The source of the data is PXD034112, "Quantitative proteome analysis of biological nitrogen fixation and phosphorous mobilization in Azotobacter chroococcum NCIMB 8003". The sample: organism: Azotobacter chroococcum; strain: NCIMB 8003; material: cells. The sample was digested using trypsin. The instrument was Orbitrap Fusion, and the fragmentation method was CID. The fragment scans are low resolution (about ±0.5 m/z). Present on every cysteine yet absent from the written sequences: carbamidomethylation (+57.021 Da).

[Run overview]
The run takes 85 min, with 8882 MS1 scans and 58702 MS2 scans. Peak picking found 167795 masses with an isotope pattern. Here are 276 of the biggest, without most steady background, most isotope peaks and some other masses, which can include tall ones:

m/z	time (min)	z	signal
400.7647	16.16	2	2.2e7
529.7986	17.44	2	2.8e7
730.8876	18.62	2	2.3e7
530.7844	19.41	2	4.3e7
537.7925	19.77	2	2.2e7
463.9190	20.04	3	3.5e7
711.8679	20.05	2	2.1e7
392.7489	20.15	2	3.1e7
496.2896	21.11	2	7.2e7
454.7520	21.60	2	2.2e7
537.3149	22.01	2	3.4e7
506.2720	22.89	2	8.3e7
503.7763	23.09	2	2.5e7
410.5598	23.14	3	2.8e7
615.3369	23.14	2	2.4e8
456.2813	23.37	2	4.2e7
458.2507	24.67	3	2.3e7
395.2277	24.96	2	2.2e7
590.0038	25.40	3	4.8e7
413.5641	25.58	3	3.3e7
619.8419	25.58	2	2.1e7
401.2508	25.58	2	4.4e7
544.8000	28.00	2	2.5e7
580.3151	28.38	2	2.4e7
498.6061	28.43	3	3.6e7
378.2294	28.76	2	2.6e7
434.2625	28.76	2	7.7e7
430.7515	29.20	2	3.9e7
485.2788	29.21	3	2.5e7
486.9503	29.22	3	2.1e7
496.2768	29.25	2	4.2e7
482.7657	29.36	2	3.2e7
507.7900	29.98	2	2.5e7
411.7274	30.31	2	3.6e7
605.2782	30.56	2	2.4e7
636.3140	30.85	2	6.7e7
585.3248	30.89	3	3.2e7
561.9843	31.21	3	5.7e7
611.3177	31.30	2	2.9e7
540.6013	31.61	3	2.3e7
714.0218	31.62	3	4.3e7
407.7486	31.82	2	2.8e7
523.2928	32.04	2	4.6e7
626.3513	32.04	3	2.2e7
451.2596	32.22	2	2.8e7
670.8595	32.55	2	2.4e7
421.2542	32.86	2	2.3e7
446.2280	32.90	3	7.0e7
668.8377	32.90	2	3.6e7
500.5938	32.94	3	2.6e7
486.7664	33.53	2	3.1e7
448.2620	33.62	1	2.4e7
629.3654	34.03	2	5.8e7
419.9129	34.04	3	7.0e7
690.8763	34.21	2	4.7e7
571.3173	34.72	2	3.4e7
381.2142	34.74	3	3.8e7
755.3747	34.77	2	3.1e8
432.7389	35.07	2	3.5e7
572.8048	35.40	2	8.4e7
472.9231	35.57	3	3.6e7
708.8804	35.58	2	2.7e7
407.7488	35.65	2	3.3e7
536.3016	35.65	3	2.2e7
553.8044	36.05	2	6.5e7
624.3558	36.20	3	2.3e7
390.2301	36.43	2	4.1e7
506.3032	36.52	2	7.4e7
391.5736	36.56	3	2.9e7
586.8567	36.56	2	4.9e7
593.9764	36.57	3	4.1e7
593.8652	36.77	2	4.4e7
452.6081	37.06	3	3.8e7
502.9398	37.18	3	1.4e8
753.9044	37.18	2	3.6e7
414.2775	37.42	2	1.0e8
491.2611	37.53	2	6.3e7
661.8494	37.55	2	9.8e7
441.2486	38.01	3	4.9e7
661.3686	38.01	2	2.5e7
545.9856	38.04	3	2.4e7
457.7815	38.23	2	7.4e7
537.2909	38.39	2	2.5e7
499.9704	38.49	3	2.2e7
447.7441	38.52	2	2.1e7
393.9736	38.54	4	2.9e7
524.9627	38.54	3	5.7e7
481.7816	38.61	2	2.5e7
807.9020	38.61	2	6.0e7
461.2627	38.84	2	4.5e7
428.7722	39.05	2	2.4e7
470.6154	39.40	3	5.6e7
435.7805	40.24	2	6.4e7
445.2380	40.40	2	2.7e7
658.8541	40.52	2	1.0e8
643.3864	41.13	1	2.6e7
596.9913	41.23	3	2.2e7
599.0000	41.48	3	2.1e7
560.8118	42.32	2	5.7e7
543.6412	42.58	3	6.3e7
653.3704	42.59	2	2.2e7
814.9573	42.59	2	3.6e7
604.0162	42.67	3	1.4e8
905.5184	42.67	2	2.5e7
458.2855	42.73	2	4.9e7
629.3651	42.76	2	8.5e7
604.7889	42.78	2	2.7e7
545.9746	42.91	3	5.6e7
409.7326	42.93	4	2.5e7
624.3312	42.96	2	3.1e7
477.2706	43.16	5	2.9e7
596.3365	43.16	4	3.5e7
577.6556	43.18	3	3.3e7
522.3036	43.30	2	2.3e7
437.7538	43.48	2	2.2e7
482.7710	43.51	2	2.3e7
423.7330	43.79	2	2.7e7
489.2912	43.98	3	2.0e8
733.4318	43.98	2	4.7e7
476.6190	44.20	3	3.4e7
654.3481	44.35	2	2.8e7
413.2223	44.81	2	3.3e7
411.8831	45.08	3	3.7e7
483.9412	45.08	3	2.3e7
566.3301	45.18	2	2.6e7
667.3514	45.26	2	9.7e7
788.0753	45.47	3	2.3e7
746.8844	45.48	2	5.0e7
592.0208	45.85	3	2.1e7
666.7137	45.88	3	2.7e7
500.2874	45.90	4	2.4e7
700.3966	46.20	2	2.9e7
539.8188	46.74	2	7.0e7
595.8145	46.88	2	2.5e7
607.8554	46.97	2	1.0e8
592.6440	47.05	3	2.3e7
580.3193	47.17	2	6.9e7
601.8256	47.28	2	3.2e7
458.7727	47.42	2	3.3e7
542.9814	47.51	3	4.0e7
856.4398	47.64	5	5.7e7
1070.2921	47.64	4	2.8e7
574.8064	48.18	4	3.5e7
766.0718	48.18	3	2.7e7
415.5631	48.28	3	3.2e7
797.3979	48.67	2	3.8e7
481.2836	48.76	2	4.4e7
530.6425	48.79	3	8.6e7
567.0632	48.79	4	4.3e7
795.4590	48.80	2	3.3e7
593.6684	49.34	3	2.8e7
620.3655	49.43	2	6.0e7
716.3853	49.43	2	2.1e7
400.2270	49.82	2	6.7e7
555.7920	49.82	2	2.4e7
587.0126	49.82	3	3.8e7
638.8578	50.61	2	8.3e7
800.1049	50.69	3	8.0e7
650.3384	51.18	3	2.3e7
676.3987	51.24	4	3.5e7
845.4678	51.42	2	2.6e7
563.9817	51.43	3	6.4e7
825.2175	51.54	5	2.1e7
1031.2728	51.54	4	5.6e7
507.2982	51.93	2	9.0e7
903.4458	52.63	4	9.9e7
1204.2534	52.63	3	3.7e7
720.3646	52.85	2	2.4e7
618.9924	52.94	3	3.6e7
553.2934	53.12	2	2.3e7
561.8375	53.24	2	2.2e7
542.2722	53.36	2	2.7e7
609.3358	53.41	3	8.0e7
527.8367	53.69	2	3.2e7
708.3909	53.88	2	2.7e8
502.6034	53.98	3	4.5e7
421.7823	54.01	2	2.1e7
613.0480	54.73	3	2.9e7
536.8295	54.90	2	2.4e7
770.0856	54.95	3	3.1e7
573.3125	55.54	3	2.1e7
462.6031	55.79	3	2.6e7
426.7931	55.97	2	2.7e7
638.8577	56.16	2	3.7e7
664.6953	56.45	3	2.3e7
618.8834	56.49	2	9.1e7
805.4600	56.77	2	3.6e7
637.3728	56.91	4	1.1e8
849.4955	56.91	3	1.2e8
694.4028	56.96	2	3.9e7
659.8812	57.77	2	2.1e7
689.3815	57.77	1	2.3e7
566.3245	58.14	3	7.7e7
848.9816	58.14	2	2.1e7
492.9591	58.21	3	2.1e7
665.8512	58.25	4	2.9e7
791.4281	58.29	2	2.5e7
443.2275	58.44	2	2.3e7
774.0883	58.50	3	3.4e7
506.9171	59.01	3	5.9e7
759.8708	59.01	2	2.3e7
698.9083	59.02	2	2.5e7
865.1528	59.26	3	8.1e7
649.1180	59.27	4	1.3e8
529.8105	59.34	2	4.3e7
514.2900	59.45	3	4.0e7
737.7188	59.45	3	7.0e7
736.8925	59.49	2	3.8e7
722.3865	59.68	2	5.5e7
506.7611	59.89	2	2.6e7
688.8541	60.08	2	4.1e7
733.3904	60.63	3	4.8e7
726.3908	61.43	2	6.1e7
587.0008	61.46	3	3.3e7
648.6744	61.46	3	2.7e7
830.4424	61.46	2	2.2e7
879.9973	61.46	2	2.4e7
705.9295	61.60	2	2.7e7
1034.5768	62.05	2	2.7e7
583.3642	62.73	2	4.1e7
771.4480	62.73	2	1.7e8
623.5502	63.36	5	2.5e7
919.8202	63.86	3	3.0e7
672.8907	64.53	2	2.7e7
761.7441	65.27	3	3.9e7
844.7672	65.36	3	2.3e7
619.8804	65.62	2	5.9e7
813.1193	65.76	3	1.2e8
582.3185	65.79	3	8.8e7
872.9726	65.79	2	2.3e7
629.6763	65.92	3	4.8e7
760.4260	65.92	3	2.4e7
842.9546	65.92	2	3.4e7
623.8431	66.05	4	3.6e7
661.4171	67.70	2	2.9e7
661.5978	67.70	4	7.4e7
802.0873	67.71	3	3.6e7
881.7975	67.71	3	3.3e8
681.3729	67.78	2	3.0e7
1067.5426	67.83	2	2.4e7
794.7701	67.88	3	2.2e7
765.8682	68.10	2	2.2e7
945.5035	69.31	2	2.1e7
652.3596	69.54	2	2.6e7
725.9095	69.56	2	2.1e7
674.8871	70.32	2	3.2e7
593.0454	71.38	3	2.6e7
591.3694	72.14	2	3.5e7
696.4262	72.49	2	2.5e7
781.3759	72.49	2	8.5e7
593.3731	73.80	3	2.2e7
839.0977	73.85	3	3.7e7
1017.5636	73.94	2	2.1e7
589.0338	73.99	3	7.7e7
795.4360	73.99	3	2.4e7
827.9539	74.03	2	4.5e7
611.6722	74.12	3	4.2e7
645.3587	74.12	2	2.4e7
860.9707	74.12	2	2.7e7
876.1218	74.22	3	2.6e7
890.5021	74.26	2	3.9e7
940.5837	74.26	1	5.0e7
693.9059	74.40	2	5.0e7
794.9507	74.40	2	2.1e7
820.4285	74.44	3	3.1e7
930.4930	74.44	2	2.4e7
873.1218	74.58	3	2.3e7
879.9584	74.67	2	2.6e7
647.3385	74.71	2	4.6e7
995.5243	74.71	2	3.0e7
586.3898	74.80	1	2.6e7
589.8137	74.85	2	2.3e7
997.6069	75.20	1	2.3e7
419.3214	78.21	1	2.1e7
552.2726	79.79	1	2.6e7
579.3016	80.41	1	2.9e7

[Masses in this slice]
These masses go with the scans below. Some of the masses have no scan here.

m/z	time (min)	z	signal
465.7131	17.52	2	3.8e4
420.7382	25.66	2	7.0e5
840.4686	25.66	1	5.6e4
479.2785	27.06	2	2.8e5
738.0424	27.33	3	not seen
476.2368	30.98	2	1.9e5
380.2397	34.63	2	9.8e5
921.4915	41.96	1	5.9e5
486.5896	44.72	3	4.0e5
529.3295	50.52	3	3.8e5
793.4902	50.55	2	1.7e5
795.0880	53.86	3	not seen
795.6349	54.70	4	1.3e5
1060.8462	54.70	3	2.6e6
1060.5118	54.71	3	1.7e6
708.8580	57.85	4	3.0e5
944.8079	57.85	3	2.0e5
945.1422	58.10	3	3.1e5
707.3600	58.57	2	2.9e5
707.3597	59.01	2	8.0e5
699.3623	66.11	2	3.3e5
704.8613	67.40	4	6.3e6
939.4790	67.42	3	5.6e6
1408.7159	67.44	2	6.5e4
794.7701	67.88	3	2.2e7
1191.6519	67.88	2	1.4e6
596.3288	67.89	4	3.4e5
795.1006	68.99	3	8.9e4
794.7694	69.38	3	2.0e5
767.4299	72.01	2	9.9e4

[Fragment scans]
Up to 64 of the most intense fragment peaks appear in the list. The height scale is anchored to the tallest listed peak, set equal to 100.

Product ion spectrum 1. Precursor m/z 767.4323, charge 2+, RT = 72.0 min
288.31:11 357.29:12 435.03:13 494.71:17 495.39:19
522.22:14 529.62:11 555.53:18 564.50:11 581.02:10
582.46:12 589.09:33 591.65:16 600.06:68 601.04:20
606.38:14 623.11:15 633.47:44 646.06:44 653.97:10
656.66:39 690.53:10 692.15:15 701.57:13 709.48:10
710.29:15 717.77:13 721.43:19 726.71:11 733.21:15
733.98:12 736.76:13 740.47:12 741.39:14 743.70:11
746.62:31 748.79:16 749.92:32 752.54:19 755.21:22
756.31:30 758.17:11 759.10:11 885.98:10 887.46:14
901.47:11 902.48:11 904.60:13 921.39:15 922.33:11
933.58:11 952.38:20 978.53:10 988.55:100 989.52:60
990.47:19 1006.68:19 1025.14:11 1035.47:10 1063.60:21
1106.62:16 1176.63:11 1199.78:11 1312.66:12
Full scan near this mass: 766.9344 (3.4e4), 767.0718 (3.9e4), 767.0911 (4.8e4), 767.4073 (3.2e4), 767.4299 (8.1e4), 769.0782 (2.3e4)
Annotation:
y5: 633.47
y6: 746.62
y8: 902.48
y10: 1106.62
b9: 901.47
Candidate: TNLVGM(ox)GVLPLEFK, 90%

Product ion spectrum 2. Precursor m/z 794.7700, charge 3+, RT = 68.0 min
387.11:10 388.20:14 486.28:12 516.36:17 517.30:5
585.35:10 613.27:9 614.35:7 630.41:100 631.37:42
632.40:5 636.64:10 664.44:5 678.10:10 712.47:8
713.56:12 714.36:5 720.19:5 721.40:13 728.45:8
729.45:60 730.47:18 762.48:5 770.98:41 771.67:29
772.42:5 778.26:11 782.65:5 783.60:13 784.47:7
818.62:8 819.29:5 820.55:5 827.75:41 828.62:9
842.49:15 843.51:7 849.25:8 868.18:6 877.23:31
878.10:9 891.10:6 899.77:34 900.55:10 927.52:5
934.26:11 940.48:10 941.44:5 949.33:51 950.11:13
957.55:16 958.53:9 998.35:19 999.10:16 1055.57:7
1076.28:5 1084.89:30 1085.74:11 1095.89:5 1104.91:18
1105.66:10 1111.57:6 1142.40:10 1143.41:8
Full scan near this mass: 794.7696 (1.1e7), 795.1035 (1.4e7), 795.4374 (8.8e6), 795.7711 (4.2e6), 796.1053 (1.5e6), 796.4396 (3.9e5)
Annotation:
y3: 388.20
y4: 516.36
y5: 630.41
y6: 729.45
y7: 842.49
y8: 957.55
y11^2+: 636.64
y13^2+: 728.45
y15^2+: 849.25
y16^2+: 899.77
y17^2+: 949.33
y20^2+: 1084.89
y21^2+: 1142.40
b4: 387.11
b5: 486.28
b6: 585.35
b9: 927.52
b11: 1111.57
b13^2+: 678.10
b14^2+: 713.56
b15^2+: 770.98
b16^2+: 827.75
b17^2+: 877.23
b18^2+: 934.26
b21^2+: 1104.91
y14-H2O^2+: 783.60
b16-H2O^2+: 818.62
b17-H2O^2+: 868.18
y4 iso1: 517.30
y5 iso1: 631.37
y6 iso1: 730.47
y7 iso1: 843.51
y8 iso1: 958.53
Candidate: VDGDVVTLQALKDADLVNQNVR, 99%

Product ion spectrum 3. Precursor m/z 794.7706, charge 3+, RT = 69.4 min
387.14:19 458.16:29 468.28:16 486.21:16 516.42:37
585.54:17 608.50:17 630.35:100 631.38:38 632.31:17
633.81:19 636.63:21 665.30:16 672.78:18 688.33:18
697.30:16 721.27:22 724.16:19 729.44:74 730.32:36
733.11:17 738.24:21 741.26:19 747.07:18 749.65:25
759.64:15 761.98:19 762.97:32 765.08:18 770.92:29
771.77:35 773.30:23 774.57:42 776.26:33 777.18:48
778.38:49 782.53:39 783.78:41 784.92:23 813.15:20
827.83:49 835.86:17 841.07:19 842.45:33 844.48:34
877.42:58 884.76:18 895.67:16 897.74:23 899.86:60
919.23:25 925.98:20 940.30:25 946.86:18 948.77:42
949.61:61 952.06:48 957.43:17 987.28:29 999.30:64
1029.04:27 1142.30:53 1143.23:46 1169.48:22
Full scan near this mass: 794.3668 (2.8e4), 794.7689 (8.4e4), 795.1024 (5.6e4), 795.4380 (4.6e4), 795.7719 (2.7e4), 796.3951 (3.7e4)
The same precursor as scan 2. Recurring here: scan 2's y4, y5, y6, y7, y8, y11^2+, y16^2+ and y21^2+.
Annotation:
y4: 516.42
y5: 630.35
y6: 729.44
y7: 842.45
y8: 957.43
y11^2+: 636.63
y16^2+: 899.86
y21^2+: 1142.30
b4: 387.14
b5: 486.21
b15^2+: 770.92
b16^2+: 827.83
b17^2+: 877.42
b5-H2O: 468.28
b15-H2O^2+ or y21^3+: 761.98
y5 iso1: 631.38
y6 iso1: 730.32
Candidate: VDGDVVTLQALKDADLVNQNVR, 99%

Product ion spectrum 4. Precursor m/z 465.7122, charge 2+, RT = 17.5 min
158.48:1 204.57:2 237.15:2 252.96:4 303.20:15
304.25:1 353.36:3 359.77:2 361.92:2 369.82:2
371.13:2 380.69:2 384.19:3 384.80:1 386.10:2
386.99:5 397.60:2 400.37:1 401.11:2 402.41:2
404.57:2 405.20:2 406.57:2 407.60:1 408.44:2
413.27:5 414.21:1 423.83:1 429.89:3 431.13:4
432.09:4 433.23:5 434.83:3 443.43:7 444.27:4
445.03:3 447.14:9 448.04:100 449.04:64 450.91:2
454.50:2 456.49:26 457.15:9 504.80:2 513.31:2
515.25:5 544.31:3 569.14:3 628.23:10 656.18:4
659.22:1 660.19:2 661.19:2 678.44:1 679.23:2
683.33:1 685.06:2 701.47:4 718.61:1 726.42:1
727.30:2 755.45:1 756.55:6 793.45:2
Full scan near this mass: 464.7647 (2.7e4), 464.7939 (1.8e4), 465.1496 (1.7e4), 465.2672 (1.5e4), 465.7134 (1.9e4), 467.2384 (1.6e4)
Annotation:
y2: 303.20
y4: 515.25
b2: 252.96
b5: 628.23
y3-NH3: 401.11
y5-NH3: 661.19
precursor-H2O^2+: 456.49
Candidate: HDYPDQR, 85%

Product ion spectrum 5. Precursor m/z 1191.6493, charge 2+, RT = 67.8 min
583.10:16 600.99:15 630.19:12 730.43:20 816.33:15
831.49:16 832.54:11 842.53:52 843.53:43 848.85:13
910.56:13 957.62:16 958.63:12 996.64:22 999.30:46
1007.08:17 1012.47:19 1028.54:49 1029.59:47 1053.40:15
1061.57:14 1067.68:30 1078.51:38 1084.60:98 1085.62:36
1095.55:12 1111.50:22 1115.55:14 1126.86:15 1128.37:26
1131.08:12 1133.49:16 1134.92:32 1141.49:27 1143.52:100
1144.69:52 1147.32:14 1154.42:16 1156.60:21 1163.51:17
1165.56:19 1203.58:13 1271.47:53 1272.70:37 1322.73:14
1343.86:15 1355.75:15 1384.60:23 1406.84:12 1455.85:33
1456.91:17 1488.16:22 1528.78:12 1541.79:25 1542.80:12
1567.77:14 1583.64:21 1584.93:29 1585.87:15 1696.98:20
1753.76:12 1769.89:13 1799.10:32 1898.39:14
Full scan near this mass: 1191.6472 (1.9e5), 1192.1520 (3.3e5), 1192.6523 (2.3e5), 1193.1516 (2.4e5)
The same neutral mass as scan 2, at another charge and at about the same time. The peaks in common include that scan's b11, y5, y7, y8, y15^2+ and y20^2+.
Annotation:
y5: 630.19
y7: 842.53
y8: 957.62
y9: 1028.54
y10: 1143.52
y11: 1271.47
y12: 1384.60
y13: 1455.85
y14: 1583.64
y15: 1696.98
y15^2+: 848.85
y20^2+: 1084.60
b11: 1111.50
b9-NH3: 910.56
y8 iso1: 958.63
y10 iso1: 1144.69
y13 iso1: 1456.91
Candidate: VDGDVVTLQALKDADLVNQNVR, 99%

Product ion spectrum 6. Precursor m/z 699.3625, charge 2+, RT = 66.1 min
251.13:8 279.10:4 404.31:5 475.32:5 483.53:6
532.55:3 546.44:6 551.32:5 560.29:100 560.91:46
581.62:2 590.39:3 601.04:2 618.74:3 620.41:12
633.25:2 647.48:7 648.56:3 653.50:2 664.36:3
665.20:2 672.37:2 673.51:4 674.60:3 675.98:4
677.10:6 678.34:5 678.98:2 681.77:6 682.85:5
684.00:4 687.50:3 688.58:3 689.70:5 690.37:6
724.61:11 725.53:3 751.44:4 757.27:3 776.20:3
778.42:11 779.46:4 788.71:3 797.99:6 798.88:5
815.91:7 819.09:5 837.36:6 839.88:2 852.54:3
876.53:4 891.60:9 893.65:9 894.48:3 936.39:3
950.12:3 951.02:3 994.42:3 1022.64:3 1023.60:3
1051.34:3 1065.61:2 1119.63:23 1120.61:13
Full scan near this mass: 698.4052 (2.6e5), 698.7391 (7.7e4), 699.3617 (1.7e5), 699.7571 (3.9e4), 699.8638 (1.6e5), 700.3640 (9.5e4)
Annotation:
y4: 404.31
y5: 475.32
y6: 546.44
y7: 647.48
y8: 778.42
y9: 891.60
y10: 1022.64
y11: 1119.63
y11^2+: 560.29
b5: 620.41
b6: 751.44
b7: 852.54
a2: 251.13
a10: 1023.60
y7 iso1: 648.56
y8 iso1: 779.46
y11 iso1: 1120.61
Candidate: FMPMLMTAAGTVK, 99%

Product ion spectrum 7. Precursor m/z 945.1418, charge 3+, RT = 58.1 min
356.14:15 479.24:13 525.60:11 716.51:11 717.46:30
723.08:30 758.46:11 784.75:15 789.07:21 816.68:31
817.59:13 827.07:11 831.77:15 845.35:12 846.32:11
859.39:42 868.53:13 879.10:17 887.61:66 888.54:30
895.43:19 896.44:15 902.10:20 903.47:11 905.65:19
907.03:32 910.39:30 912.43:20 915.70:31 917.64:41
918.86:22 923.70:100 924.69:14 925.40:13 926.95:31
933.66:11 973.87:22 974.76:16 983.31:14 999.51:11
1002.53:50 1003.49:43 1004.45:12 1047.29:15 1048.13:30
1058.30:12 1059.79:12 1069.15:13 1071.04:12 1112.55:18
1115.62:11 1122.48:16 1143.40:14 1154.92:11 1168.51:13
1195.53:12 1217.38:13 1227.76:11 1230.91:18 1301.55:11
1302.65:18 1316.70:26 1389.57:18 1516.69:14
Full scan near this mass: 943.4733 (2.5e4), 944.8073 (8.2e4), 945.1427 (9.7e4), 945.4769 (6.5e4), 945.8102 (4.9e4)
Annotation:
y6: 717.46
y7: 816.68
y8: 887.61
y9: 1002.53
y10: 1115.62
y12: 1316.70
y13^2+: 723.08
y16^2+: 845.35
y17^2+: 910.39
y20^2+: 1112.55
y21^2+: 1168.51
b11: 1301.55
b13: 1516.69
b15^2+: 859.39
b20^2+: 1122.48
b4-H2O: 479.24
b16-H2O^2+: 907.03
b16^2+ or y24^3+: 915.70
y7 iso1: 817.59
y8 iso1: 888.54
Candidate: SFFDLEKM(ox)ESASKSNLDAVQQLNSK as its M+1 isotope, 99%

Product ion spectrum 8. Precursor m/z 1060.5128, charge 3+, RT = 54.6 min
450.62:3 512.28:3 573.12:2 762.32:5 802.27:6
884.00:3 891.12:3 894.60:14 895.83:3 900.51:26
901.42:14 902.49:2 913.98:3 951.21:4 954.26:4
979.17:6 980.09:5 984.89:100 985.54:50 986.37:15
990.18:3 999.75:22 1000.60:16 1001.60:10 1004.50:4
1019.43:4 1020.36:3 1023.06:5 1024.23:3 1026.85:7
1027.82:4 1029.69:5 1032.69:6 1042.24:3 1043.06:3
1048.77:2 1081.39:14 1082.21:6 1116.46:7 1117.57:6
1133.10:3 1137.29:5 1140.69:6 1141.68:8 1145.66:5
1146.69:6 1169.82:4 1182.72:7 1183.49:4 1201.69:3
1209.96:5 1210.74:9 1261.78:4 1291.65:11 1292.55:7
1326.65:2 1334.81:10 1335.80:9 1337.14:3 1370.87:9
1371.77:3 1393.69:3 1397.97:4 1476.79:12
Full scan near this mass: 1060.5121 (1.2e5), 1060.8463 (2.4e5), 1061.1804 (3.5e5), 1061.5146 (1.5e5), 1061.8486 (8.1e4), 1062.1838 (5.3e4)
Annotation:
y8: 900.51
y10: 1116.46
y16^2+: 894.60
y17^2+: 951.21
y18^2+: 999.75
y19^2+: 1081.39
y23^2+: 1334.81
y26^3+: 984.89
b5: 512.28
b7: 762.32
b9: 1019.43
b10: 1182.72
b18^2+: 1032.69
b20^2+: 1140.69
y8 iso1: 901.42
b9 iso1: 1020.36
y10 iso1: 1117.57
Candidate: IDPDASYEQYPIGERETVTDPTEGQVNR, 90%

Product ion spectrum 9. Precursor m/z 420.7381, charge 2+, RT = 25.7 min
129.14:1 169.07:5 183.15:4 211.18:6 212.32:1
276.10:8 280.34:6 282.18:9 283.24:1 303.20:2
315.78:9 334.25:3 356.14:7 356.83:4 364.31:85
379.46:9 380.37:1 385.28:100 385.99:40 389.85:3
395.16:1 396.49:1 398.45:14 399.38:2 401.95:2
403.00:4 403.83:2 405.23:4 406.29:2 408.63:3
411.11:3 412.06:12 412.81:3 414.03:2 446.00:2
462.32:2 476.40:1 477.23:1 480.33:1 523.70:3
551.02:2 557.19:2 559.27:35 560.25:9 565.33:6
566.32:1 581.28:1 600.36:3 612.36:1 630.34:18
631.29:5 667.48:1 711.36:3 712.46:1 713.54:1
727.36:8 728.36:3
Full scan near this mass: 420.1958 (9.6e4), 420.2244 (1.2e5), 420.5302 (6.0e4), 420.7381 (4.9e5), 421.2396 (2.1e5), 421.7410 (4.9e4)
Annotation:
y2: 276.10
y3: 405.23
y4: 462.32
y5: 559.27
y5^2+: 280.34
y6: 630.34
y6^2+: 315.78
y7: 727.36
y7^2+: 364.31
b2: 211.18
b3: 282.18
b6: 565.33
a2: 183.15
precursor-H2O^2+: 412.06
y5 iso1: 560.25
b6 iso1: 566.32
y6 iso1: 631.29
y7 iso1: 728.36
Candidate: IPAPGETR, 99%

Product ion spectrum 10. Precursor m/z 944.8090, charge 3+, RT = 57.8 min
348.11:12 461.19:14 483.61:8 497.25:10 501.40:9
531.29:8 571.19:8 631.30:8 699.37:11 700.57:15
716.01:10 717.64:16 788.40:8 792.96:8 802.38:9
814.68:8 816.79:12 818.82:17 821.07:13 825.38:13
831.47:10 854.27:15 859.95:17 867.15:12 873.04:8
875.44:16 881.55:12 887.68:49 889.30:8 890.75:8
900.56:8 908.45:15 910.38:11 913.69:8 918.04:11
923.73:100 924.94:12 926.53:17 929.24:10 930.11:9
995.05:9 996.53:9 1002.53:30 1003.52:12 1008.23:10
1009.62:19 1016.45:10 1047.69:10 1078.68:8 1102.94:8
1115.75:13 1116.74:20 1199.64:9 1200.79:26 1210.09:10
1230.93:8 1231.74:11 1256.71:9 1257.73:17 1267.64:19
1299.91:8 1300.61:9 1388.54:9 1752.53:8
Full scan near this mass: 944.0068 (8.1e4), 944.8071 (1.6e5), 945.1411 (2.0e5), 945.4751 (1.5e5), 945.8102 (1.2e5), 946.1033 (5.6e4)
Annotation:
y3: 348.11
y4: 461.19
y6: 717.64
y8: 887.68
y9: 1002.53
y10: 1115.75
y19^2+: 1047.69
y23^2+: 1299.91
b4: 497.25
b12: 1388.54
b23^2+: 1300.61
y15-H2O^2+: 792.96
b8-H2O: 996.53
b14^2+ or y15^2+: 802.38
y9 iso1: 1003.52
Candidate: SFFDLEKM(ox)ESASKSNLDAVQQLNSK, 99%

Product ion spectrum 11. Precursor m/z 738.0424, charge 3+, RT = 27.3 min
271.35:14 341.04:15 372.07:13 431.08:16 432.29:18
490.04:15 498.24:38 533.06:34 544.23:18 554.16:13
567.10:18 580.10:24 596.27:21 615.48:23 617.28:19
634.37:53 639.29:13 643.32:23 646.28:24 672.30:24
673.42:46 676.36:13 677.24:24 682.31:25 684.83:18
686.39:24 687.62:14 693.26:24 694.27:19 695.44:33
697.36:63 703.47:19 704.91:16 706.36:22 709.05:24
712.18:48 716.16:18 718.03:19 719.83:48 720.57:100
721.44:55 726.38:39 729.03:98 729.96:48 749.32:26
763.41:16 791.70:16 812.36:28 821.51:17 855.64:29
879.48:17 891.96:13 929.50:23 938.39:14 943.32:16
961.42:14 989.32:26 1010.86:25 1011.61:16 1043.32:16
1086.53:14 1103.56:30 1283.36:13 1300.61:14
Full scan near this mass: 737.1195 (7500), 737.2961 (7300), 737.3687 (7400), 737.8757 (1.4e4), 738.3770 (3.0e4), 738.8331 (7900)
Annotation:
y3: 431.08
y4: 544.23
y5: 615.48
y6: 686.39
y10: 1043.32
y14^2+: 693.26
y18^2+: 943.32
y21^3+: 695.44
b7: 726.38
b10: 1011.61
b11-H2O^2+: 533.06
Candidate: QAAGQNRTPSASDGGQAALQQR, 99%

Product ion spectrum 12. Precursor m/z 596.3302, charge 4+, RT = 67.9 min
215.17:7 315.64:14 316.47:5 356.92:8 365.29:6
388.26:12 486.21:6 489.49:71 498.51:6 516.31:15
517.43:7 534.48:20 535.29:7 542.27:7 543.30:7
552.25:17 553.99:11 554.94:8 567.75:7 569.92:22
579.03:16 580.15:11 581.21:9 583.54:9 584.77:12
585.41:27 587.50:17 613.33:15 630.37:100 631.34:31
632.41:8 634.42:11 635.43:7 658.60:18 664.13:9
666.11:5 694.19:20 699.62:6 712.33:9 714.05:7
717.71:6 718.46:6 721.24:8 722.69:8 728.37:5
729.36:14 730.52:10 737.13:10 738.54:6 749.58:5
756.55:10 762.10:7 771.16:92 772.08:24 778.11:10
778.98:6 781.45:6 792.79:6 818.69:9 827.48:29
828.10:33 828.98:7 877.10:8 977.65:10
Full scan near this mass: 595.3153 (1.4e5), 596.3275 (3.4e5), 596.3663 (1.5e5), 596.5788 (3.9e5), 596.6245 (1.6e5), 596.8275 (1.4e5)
The same neutral mass as scan 3, at another charge, but 2 min earlier. Shared peaks include scan 3's b5, b15^2+, b16^2+, b17^2+, y4, y5 and y6.
Annotation:
y3: 388.26
y4: 516.31
y5: 630.37
y6: 729.36
y6^2+: 365.29
y13^2+: 728.37
b2: 215.17
b5: 486.21
b6: 585.41
b15^2+: 771.16
b16^2+: 827.48
b17^2+: 877.10
y5-NH3: 613.33
b8-H2O: 781.45
b16-H2O^2+: 818.69
y4 iso1: 517.43
y5 iso1: 631.34
Candidate: VDGDVVTLQALKDADLVNQNVR, 99%

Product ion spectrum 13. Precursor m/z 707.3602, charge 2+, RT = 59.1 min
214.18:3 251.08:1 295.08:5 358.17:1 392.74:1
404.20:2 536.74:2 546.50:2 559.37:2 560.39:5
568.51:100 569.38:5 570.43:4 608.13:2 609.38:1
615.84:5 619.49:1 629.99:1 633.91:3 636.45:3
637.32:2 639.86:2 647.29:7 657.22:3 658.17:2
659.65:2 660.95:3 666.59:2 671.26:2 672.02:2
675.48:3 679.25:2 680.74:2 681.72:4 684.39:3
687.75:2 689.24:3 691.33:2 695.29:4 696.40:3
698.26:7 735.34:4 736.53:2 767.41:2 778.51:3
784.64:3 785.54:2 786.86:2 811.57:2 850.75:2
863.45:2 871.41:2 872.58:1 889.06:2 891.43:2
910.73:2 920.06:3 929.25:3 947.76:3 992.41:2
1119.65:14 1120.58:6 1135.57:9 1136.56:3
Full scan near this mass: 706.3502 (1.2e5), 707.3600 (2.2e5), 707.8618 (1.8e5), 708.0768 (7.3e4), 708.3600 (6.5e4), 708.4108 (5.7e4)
Relative to scan 6, the neutral mass is about 16.00 Da heavier. Shared peaks include that scan's y7, y8, y11 and y11^2+. Shifted by that mass: scan 6's b5 to 636.45, b6 to 767.41.
Annotation:
y7: 647.29
y8: 778.51
y11: 1119.65
y11^2+: 560.39
y12^2+: 633.91
b2: 295.08
b5: 636.45
b6: 767.41
y11 iso1: 1120.58
Candidate: FM(ox)PMLMTAAGTVK, 70%; alternatively FMPM(ox)LMTAAGTVK, 30%

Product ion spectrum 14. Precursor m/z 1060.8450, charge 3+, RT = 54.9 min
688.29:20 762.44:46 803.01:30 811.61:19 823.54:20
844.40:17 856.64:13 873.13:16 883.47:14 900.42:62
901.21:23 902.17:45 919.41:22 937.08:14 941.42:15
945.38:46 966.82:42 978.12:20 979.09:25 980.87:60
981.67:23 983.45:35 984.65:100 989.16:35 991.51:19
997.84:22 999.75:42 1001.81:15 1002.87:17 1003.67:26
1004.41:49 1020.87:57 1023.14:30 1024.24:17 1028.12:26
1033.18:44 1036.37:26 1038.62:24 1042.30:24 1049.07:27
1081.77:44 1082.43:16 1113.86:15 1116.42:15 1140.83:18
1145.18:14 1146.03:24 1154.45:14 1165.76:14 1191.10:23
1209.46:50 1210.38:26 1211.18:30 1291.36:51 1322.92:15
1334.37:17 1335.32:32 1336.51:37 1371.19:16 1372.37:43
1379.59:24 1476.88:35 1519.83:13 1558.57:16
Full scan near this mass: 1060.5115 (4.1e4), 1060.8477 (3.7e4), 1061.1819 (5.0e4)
Annotation:
y8: 900.42
y10: 1116.42
y18^2+: 999.75
y20^2+: 1145.18
y21^2+: 1209.46
y22^2+: 1291.36
y26^3+: 984.65
b7: 762.44
b20^2+: 1140.83
y8-NH3: 883.47
a10: 1154.45
Candidate: IDPDASYEQYPIGERETVTDPTEGQVNR as its M+1 isotope, 75%; alternatively IDPDASYEQ(deam)YPIGERETVTDPTEGQVNR, 5%

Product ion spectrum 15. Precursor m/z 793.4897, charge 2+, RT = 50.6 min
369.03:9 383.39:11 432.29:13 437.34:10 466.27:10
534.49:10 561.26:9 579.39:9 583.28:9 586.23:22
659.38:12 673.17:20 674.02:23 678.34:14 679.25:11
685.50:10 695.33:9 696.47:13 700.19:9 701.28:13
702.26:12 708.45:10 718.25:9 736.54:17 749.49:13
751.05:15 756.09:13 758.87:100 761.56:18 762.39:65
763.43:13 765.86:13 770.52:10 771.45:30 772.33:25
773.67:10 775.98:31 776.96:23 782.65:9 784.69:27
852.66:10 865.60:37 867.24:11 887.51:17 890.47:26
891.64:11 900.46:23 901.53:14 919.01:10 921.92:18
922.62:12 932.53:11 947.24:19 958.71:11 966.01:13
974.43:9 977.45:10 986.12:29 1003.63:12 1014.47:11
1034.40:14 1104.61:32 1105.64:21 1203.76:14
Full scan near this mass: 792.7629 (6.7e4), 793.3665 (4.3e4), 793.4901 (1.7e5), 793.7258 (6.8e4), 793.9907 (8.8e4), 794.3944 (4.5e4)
Annotation:
y5: 561.26
y8: 762.39
y9: 890.47
y10: 1003.63
y11: 1104.61
y12: 1203.76
y14^2+: 708.45
b4: 383.39
b6: 583.28
b7: 696.47
b7-H2O: 678.34
precursor-H2O^2+: 784.69
y8 iso1: 763.43
y9 iso1: 891.64
y11 iso1: 1105.64
Candidate: IGVLVTLKGGSTELAK, 99%

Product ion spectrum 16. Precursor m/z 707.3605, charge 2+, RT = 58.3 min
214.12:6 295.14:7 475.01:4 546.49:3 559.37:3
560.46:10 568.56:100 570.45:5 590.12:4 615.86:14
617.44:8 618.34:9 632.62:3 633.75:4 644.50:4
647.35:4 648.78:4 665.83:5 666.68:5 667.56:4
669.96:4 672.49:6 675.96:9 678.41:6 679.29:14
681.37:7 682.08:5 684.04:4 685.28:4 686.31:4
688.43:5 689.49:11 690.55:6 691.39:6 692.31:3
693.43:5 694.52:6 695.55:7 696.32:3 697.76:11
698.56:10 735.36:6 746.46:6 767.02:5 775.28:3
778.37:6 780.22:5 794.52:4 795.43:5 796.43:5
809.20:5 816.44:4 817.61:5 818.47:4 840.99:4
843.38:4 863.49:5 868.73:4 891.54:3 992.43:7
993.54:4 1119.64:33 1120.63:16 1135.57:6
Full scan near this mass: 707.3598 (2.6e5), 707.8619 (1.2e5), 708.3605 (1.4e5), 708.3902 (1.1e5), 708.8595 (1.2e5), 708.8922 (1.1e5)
Compared with scan 6, this peptide measures about 16.00 Da heavier. Shared peaks include that scan's y7, y8 and y9. Shifted by that mass, divided by the ion's charge: that scan's y11 to 1135.57, y11^2+ to 568.56.
Annotation:
y7: 647.35
y8: 778.37
y9: 891.54
y11: 1135.57
y11^2+: 568.56
b5-H2O: 618.34
b9-H2O: 992.43
b9-H2O iso1: 993.54
Candidate: FMPM(ox)LMTAAGTVK, 50%; alternatively FM(ox)PMLMTAAGTVK, 45%

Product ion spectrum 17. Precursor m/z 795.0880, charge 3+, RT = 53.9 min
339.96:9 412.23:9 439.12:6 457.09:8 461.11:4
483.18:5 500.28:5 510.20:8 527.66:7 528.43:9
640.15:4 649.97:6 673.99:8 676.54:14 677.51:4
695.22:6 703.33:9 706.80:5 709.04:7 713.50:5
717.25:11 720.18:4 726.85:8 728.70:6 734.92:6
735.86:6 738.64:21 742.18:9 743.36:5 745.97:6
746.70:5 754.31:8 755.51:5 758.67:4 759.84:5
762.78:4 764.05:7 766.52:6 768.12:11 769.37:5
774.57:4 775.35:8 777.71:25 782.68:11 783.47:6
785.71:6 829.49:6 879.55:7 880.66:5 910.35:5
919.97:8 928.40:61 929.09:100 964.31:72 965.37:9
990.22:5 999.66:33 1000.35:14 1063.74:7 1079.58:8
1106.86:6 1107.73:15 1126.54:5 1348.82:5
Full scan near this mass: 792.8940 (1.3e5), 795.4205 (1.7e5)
Annotation:
y9: 829.49
y19^2+: 928.40
y20^2+: 964.31
y21^2+: 999.66
y22^2+: 1063.74
y23^3+: 738.64
b16^2+: 777.71
b6-H2O: 510.20
b6 or y16-H2O^3+: 528.43
y19-NH3^2+ or y19-H2O^2+: 919.97
Candidate: VASQAAPGTQVVIMSNGGFGGLHGK, 90%

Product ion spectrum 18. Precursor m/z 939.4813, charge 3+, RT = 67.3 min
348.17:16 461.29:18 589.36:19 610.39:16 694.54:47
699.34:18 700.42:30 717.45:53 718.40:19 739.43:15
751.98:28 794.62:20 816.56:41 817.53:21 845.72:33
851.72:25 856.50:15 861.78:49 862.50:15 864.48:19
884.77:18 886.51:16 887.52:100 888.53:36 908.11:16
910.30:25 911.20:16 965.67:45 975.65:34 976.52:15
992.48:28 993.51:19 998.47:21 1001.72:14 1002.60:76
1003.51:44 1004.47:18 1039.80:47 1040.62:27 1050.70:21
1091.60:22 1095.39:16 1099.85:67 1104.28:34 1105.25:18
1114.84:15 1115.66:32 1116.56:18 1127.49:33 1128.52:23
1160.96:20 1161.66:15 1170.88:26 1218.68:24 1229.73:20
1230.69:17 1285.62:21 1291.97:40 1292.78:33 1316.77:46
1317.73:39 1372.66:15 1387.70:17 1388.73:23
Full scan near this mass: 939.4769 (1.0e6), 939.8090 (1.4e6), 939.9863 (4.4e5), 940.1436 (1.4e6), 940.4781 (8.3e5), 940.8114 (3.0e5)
Compared with scan 10, this peptide measures about 15.98 Da lighter. Shared peaks include scan 10's y3, y4, y6, y8, y9 and y10. Moved by the same mass, divided by the ion's charge: that scan's b12 to 1372.66, y19^2+ to 1039.80, y23^2+ to 1291.97.
Annotation:
y3: 348.17
y4: 461.29
y5: 589.36
y6: 717.45
y7: 816.56
y8: 887.52
y9: 1002.60
y10: 1115.66
y11: 1229.73
y12: 1316.77
y16^2+: 845.72
y17^2+: 910.30
y18^2+: 975.65
y19^2+: 1039.80
y20^2+: 1104.28
y21^2+: 1160.96
y23^2+: 1291.97
b5: 610.39
b6: 739.43
b8: 998.47
b9: 1127.49
b11: 1285.62
b12: 1372.66
b14^2+: 794.62
b15^2+: 851.72
b16^2+: 908.11
b17^2+: 965.67
b19^2+: 1050.70
b20^2+: 1114.84
y6-NH3: 700.42
y23^3+ or b23^3+: 861.78
y6 iso1: 718.40
y7 iso1: 817.53
y8 iso1: 888.53
y9 iso1: 1003.51
y10 iso1: 1116.56
b9 iso1: 1128.52
y11 iso1: 1230.69
y12 iso1: 1317.73
Candidate: SFFDLEKMESASKSNLDAVQQLNSK, 99%

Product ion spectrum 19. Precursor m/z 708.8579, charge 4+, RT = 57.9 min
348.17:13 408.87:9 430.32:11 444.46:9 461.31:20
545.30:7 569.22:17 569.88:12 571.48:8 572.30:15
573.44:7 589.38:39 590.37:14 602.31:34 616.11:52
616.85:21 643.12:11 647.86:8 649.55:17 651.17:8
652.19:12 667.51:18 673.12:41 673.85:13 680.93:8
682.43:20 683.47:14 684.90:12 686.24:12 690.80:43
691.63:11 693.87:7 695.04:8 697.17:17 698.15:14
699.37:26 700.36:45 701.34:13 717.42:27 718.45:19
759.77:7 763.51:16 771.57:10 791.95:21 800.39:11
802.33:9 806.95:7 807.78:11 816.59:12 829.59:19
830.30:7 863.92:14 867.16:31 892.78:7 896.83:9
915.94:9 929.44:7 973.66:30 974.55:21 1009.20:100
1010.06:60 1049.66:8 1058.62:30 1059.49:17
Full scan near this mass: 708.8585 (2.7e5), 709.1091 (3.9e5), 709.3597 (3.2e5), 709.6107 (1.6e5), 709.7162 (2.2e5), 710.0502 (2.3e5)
Same neutral mass as scan 10, in a different charge state and at about the same time. The peaks in common include that scan's y3, y4 and y6.
Annotation:
y3: 348.17
y4: 461.31
y5: 589.38
y6: 717.42
y7: 816.59
y7^2+: 408.87
b10^2+: 616.11
b12^2+: 695.04
b17^2+: 973.66
b18^2+: 1009.20
b18^3+: 673.12
b19^2+: 1058.62
y5-H2O: 571.48
b19-H2O^2+: 1049.66
b9^2+ or y5-NH3: 572.30
b14^2+ or y15^2+: 802.33
b16^2+ or y24^3+: 915.94
y5 iso1: 590.37
Candidate: SFFDLEKM(ox)ESASKSNLDAVQQLNSK, 99%

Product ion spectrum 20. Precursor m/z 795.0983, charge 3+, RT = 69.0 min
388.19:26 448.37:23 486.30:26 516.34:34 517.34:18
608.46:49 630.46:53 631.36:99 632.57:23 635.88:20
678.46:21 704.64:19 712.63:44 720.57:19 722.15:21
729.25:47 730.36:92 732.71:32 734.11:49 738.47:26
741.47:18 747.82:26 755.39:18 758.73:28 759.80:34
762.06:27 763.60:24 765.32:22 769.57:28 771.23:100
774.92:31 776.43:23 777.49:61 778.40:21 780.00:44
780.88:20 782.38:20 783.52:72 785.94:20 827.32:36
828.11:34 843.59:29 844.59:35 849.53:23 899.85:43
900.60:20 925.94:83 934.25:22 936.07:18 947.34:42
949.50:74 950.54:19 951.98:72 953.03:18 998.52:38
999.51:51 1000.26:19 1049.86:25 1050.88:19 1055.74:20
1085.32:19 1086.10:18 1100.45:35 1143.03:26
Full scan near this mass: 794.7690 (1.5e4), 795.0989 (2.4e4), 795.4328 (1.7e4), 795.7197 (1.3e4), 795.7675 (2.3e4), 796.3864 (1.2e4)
Relative to scan 12, this peptide measures about 0.98 Da heavier. Shared peaks include that scan's b5, b15^2+, b16^2+, y3 and y4.
Annotation:
y3: 388.19
y4: 516.34
y5: 631.36
y6: 730.36
y7: 843.59
y13^2+: 729.25
y15^2+: 849.53
y16^2+: 899.85
y17^2+: 949.50
y18^2+: 999.51
y20^2+: 1085.32
y21^2+: 1143.03
b5: 486.30
b15^2+: 771.23
b16^2+: 827.32
b20^2+: 1055.74
b15-H2O^2+ or y21^3+: 762.06
b10 or b19^2+: 998.52
Candidate: VDGDVVTLQALKDADLVN(deam)QNVR, 55%; alternatively VDGDVVTLQALKDADLVNQ(deam)NVR, 20%; alternatively VDGDVVTLQALKDADLVNQN(deam)VR, 15%; alternatively VDGDVVTLQ(deam)ALKDADLVNQNVR, 5%

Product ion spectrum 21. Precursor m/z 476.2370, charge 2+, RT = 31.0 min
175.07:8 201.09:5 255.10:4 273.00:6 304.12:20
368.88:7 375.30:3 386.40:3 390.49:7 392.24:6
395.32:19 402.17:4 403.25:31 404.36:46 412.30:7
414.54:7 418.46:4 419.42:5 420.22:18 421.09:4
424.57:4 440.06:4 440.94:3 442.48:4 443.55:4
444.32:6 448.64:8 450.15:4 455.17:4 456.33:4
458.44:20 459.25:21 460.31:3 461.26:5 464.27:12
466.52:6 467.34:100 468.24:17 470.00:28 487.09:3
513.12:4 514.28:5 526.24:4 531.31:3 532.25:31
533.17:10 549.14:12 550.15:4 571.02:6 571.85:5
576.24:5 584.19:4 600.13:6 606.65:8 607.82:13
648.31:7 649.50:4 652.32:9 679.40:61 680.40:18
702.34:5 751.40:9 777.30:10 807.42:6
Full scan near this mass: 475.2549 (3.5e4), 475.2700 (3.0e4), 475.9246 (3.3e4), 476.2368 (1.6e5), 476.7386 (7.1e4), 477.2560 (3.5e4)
Annotation:
y1: 175.07
y2: 304.12
y3: 403.25
y4: 532.25
y5: 679.40
y6: 807.42
y6^2+: 404.36
b3: 273.00
b4: 420.22
b5: 549.14
b6: 648.31
b7: 777.30
y4-H2O: 514.28
y6-H2O^2+: 395.32
b3-H2O: 255.10
b4-H2O: 402.17
precursor-H2O^2+: 467.34
b4 iso1: 421.09
y4 iso1: 533.17
b5 iso1: 550.15
y5 iso1: 680.40
Candidate: GSQFEVER, 99%

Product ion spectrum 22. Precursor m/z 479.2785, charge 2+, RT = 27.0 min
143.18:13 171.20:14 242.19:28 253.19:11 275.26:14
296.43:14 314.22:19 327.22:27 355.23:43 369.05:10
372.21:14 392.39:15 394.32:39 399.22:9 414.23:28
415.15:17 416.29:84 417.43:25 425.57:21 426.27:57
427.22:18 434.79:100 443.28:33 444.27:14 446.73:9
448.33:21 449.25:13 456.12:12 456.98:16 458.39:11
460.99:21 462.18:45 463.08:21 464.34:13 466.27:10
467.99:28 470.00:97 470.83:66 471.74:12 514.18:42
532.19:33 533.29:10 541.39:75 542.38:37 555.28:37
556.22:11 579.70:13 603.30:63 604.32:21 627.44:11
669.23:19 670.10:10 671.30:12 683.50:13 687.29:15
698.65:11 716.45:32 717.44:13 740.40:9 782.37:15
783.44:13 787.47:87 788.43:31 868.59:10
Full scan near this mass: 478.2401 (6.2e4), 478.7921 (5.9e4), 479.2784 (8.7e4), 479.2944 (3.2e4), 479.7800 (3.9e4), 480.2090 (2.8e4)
Annotation:
y3: 275.26
y5: 532.19
y6: 603.30
y7: 716.45
y8: 787.47
y8^2+: 394.32
b2: 171.20
b3: 242.19
b4: 355.23
b5: 426.27
b6: 555.28
b7: 683.50
b8: 740.40
a2: 143.18
a4: 327.22
b9^2+ or y9-H2O^2+: 434.79
precursor-H2O^2+: 470.00
b5 iso1: 427.22
y5 iso1: 533.29
b6 iso1: 556.22
y6 iso1: 604.32
y7 iso1: 717.44
y8 iso1: 788.43
Candidate: AVALAEQGKA, 99%

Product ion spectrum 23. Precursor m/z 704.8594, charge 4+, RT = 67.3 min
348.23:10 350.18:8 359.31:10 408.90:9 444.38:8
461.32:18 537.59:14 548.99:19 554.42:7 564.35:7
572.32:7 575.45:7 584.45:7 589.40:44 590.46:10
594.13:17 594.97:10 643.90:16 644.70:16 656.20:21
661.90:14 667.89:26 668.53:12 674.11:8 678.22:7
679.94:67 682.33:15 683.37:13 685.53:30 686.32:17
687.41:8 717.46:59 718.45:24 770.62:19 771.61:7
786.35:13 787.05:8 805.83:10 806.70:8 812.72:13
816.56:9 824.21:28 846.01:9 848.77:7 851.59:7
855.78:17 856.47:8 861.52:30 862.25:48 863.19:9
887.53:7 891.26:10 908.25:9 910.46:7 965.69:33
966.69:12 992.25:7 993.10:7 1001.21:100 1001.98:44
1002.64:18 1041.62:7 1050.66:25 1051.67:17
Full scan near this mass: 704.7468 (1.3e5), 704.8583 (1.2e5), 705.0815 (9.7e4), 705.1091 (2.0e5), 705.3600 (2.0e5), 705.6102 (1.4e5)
The same neutral mass as scan 18, at another charge and at about the same time. Recurring here: that scan's b19^2+, y3, y4, y5, y6, y7, y8 and y9.
Annotation:
y3: 348.23
y4: 461.32
y5: 589.40
y6: 717.46
y6^2+: 359.31
y7: 816.56
y7^2+: 408.90
y8: 887.53
y9: 1002.64
y22^3+: 812.72
b15^2+: 851.59
b16^2+: 908.25
b17^2+: 965.69
b18^2+: 1001.21
b19^2+: 1050.66
y5-NH3: 572.32
b18-H2O^2+: 992.25
b19-H2O^2+: 1041.62
y5 iso1: 590.46
y6 iso1: 718.45
Candidate: SFFDLEKMESASKSNLDAVQQLNSK, 99%

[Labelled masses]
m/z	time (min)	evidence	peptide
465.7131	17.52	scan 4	HDYPDQR
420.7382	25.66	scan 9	IPAPGETR
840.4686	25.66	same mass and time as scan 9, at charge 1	IPAPGETR
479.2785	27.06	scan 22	AVALAEQGKA
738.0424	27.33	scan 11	QAAGQNRTPSASDGGQAALQQR
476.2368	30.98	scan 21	GSQFEVER
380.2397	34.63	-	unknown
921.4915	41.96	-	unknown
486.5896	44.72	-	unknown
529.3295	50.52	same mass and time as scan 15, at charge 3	IGVLVTLKGGSTELAK
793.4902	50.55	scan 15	IGVLVTLKGGSTELAK
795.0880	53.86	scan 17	VASQAAPGTQVVIMSNGGFGGLHGK
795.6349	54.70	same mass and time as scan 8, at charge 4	IDPDASYEQYPIGERETVTDPTEGQVNR
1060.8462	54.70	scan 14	IDPDASYEQYPIGERETVTDPTEGQVNR as its M+1 isotope (uncertain)
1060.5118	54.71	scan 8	IDPDASYEQYPIGERETVTDPTEGQVNR
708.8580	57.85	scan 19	SFFDLEKM(ox)ESASKSNLDAVQQLNSK
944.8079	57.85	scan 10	SFFDLEKM(ox)ESASKSNLDAVQQLNSK
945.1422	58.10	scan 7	SFFDLEKM(ox)ESASKSNLDAVQQLNSK as its M+1 isotope
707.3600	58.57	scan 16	FMPM(ox)LMTAAGTVK (site uncertain)
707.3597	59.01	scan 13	FM(ox)PMLMTAAGTVK (site uncertain)
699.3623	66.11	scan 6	FMPMLMTAAGTVK
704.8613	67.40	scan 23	SFFDLEKMESASKSNLDAVQQLNSK
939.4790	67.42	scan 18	SFFDLEKMESASKSNLDAVQQLNSK
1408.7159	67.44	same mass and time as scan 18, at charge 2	SFFDLEKMESASKSNLDAVQQLNSK
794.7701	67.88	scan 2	VDGDVVTLQALKDADLVNQNVR
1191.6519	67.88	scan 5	VDGDVVTLQALKDADLVNQNVR
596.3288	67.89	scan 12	VDGDVVTLQALKDADLVNQNVR
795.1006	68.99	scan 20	VDGDVVTLQALKDADLVN(deam)QNVR (site uncertain)
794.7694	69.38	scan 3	VDGDVVTLQALKDADLVNQNVR
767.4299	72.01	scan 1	TNLVGM(ox)GVLPLEFK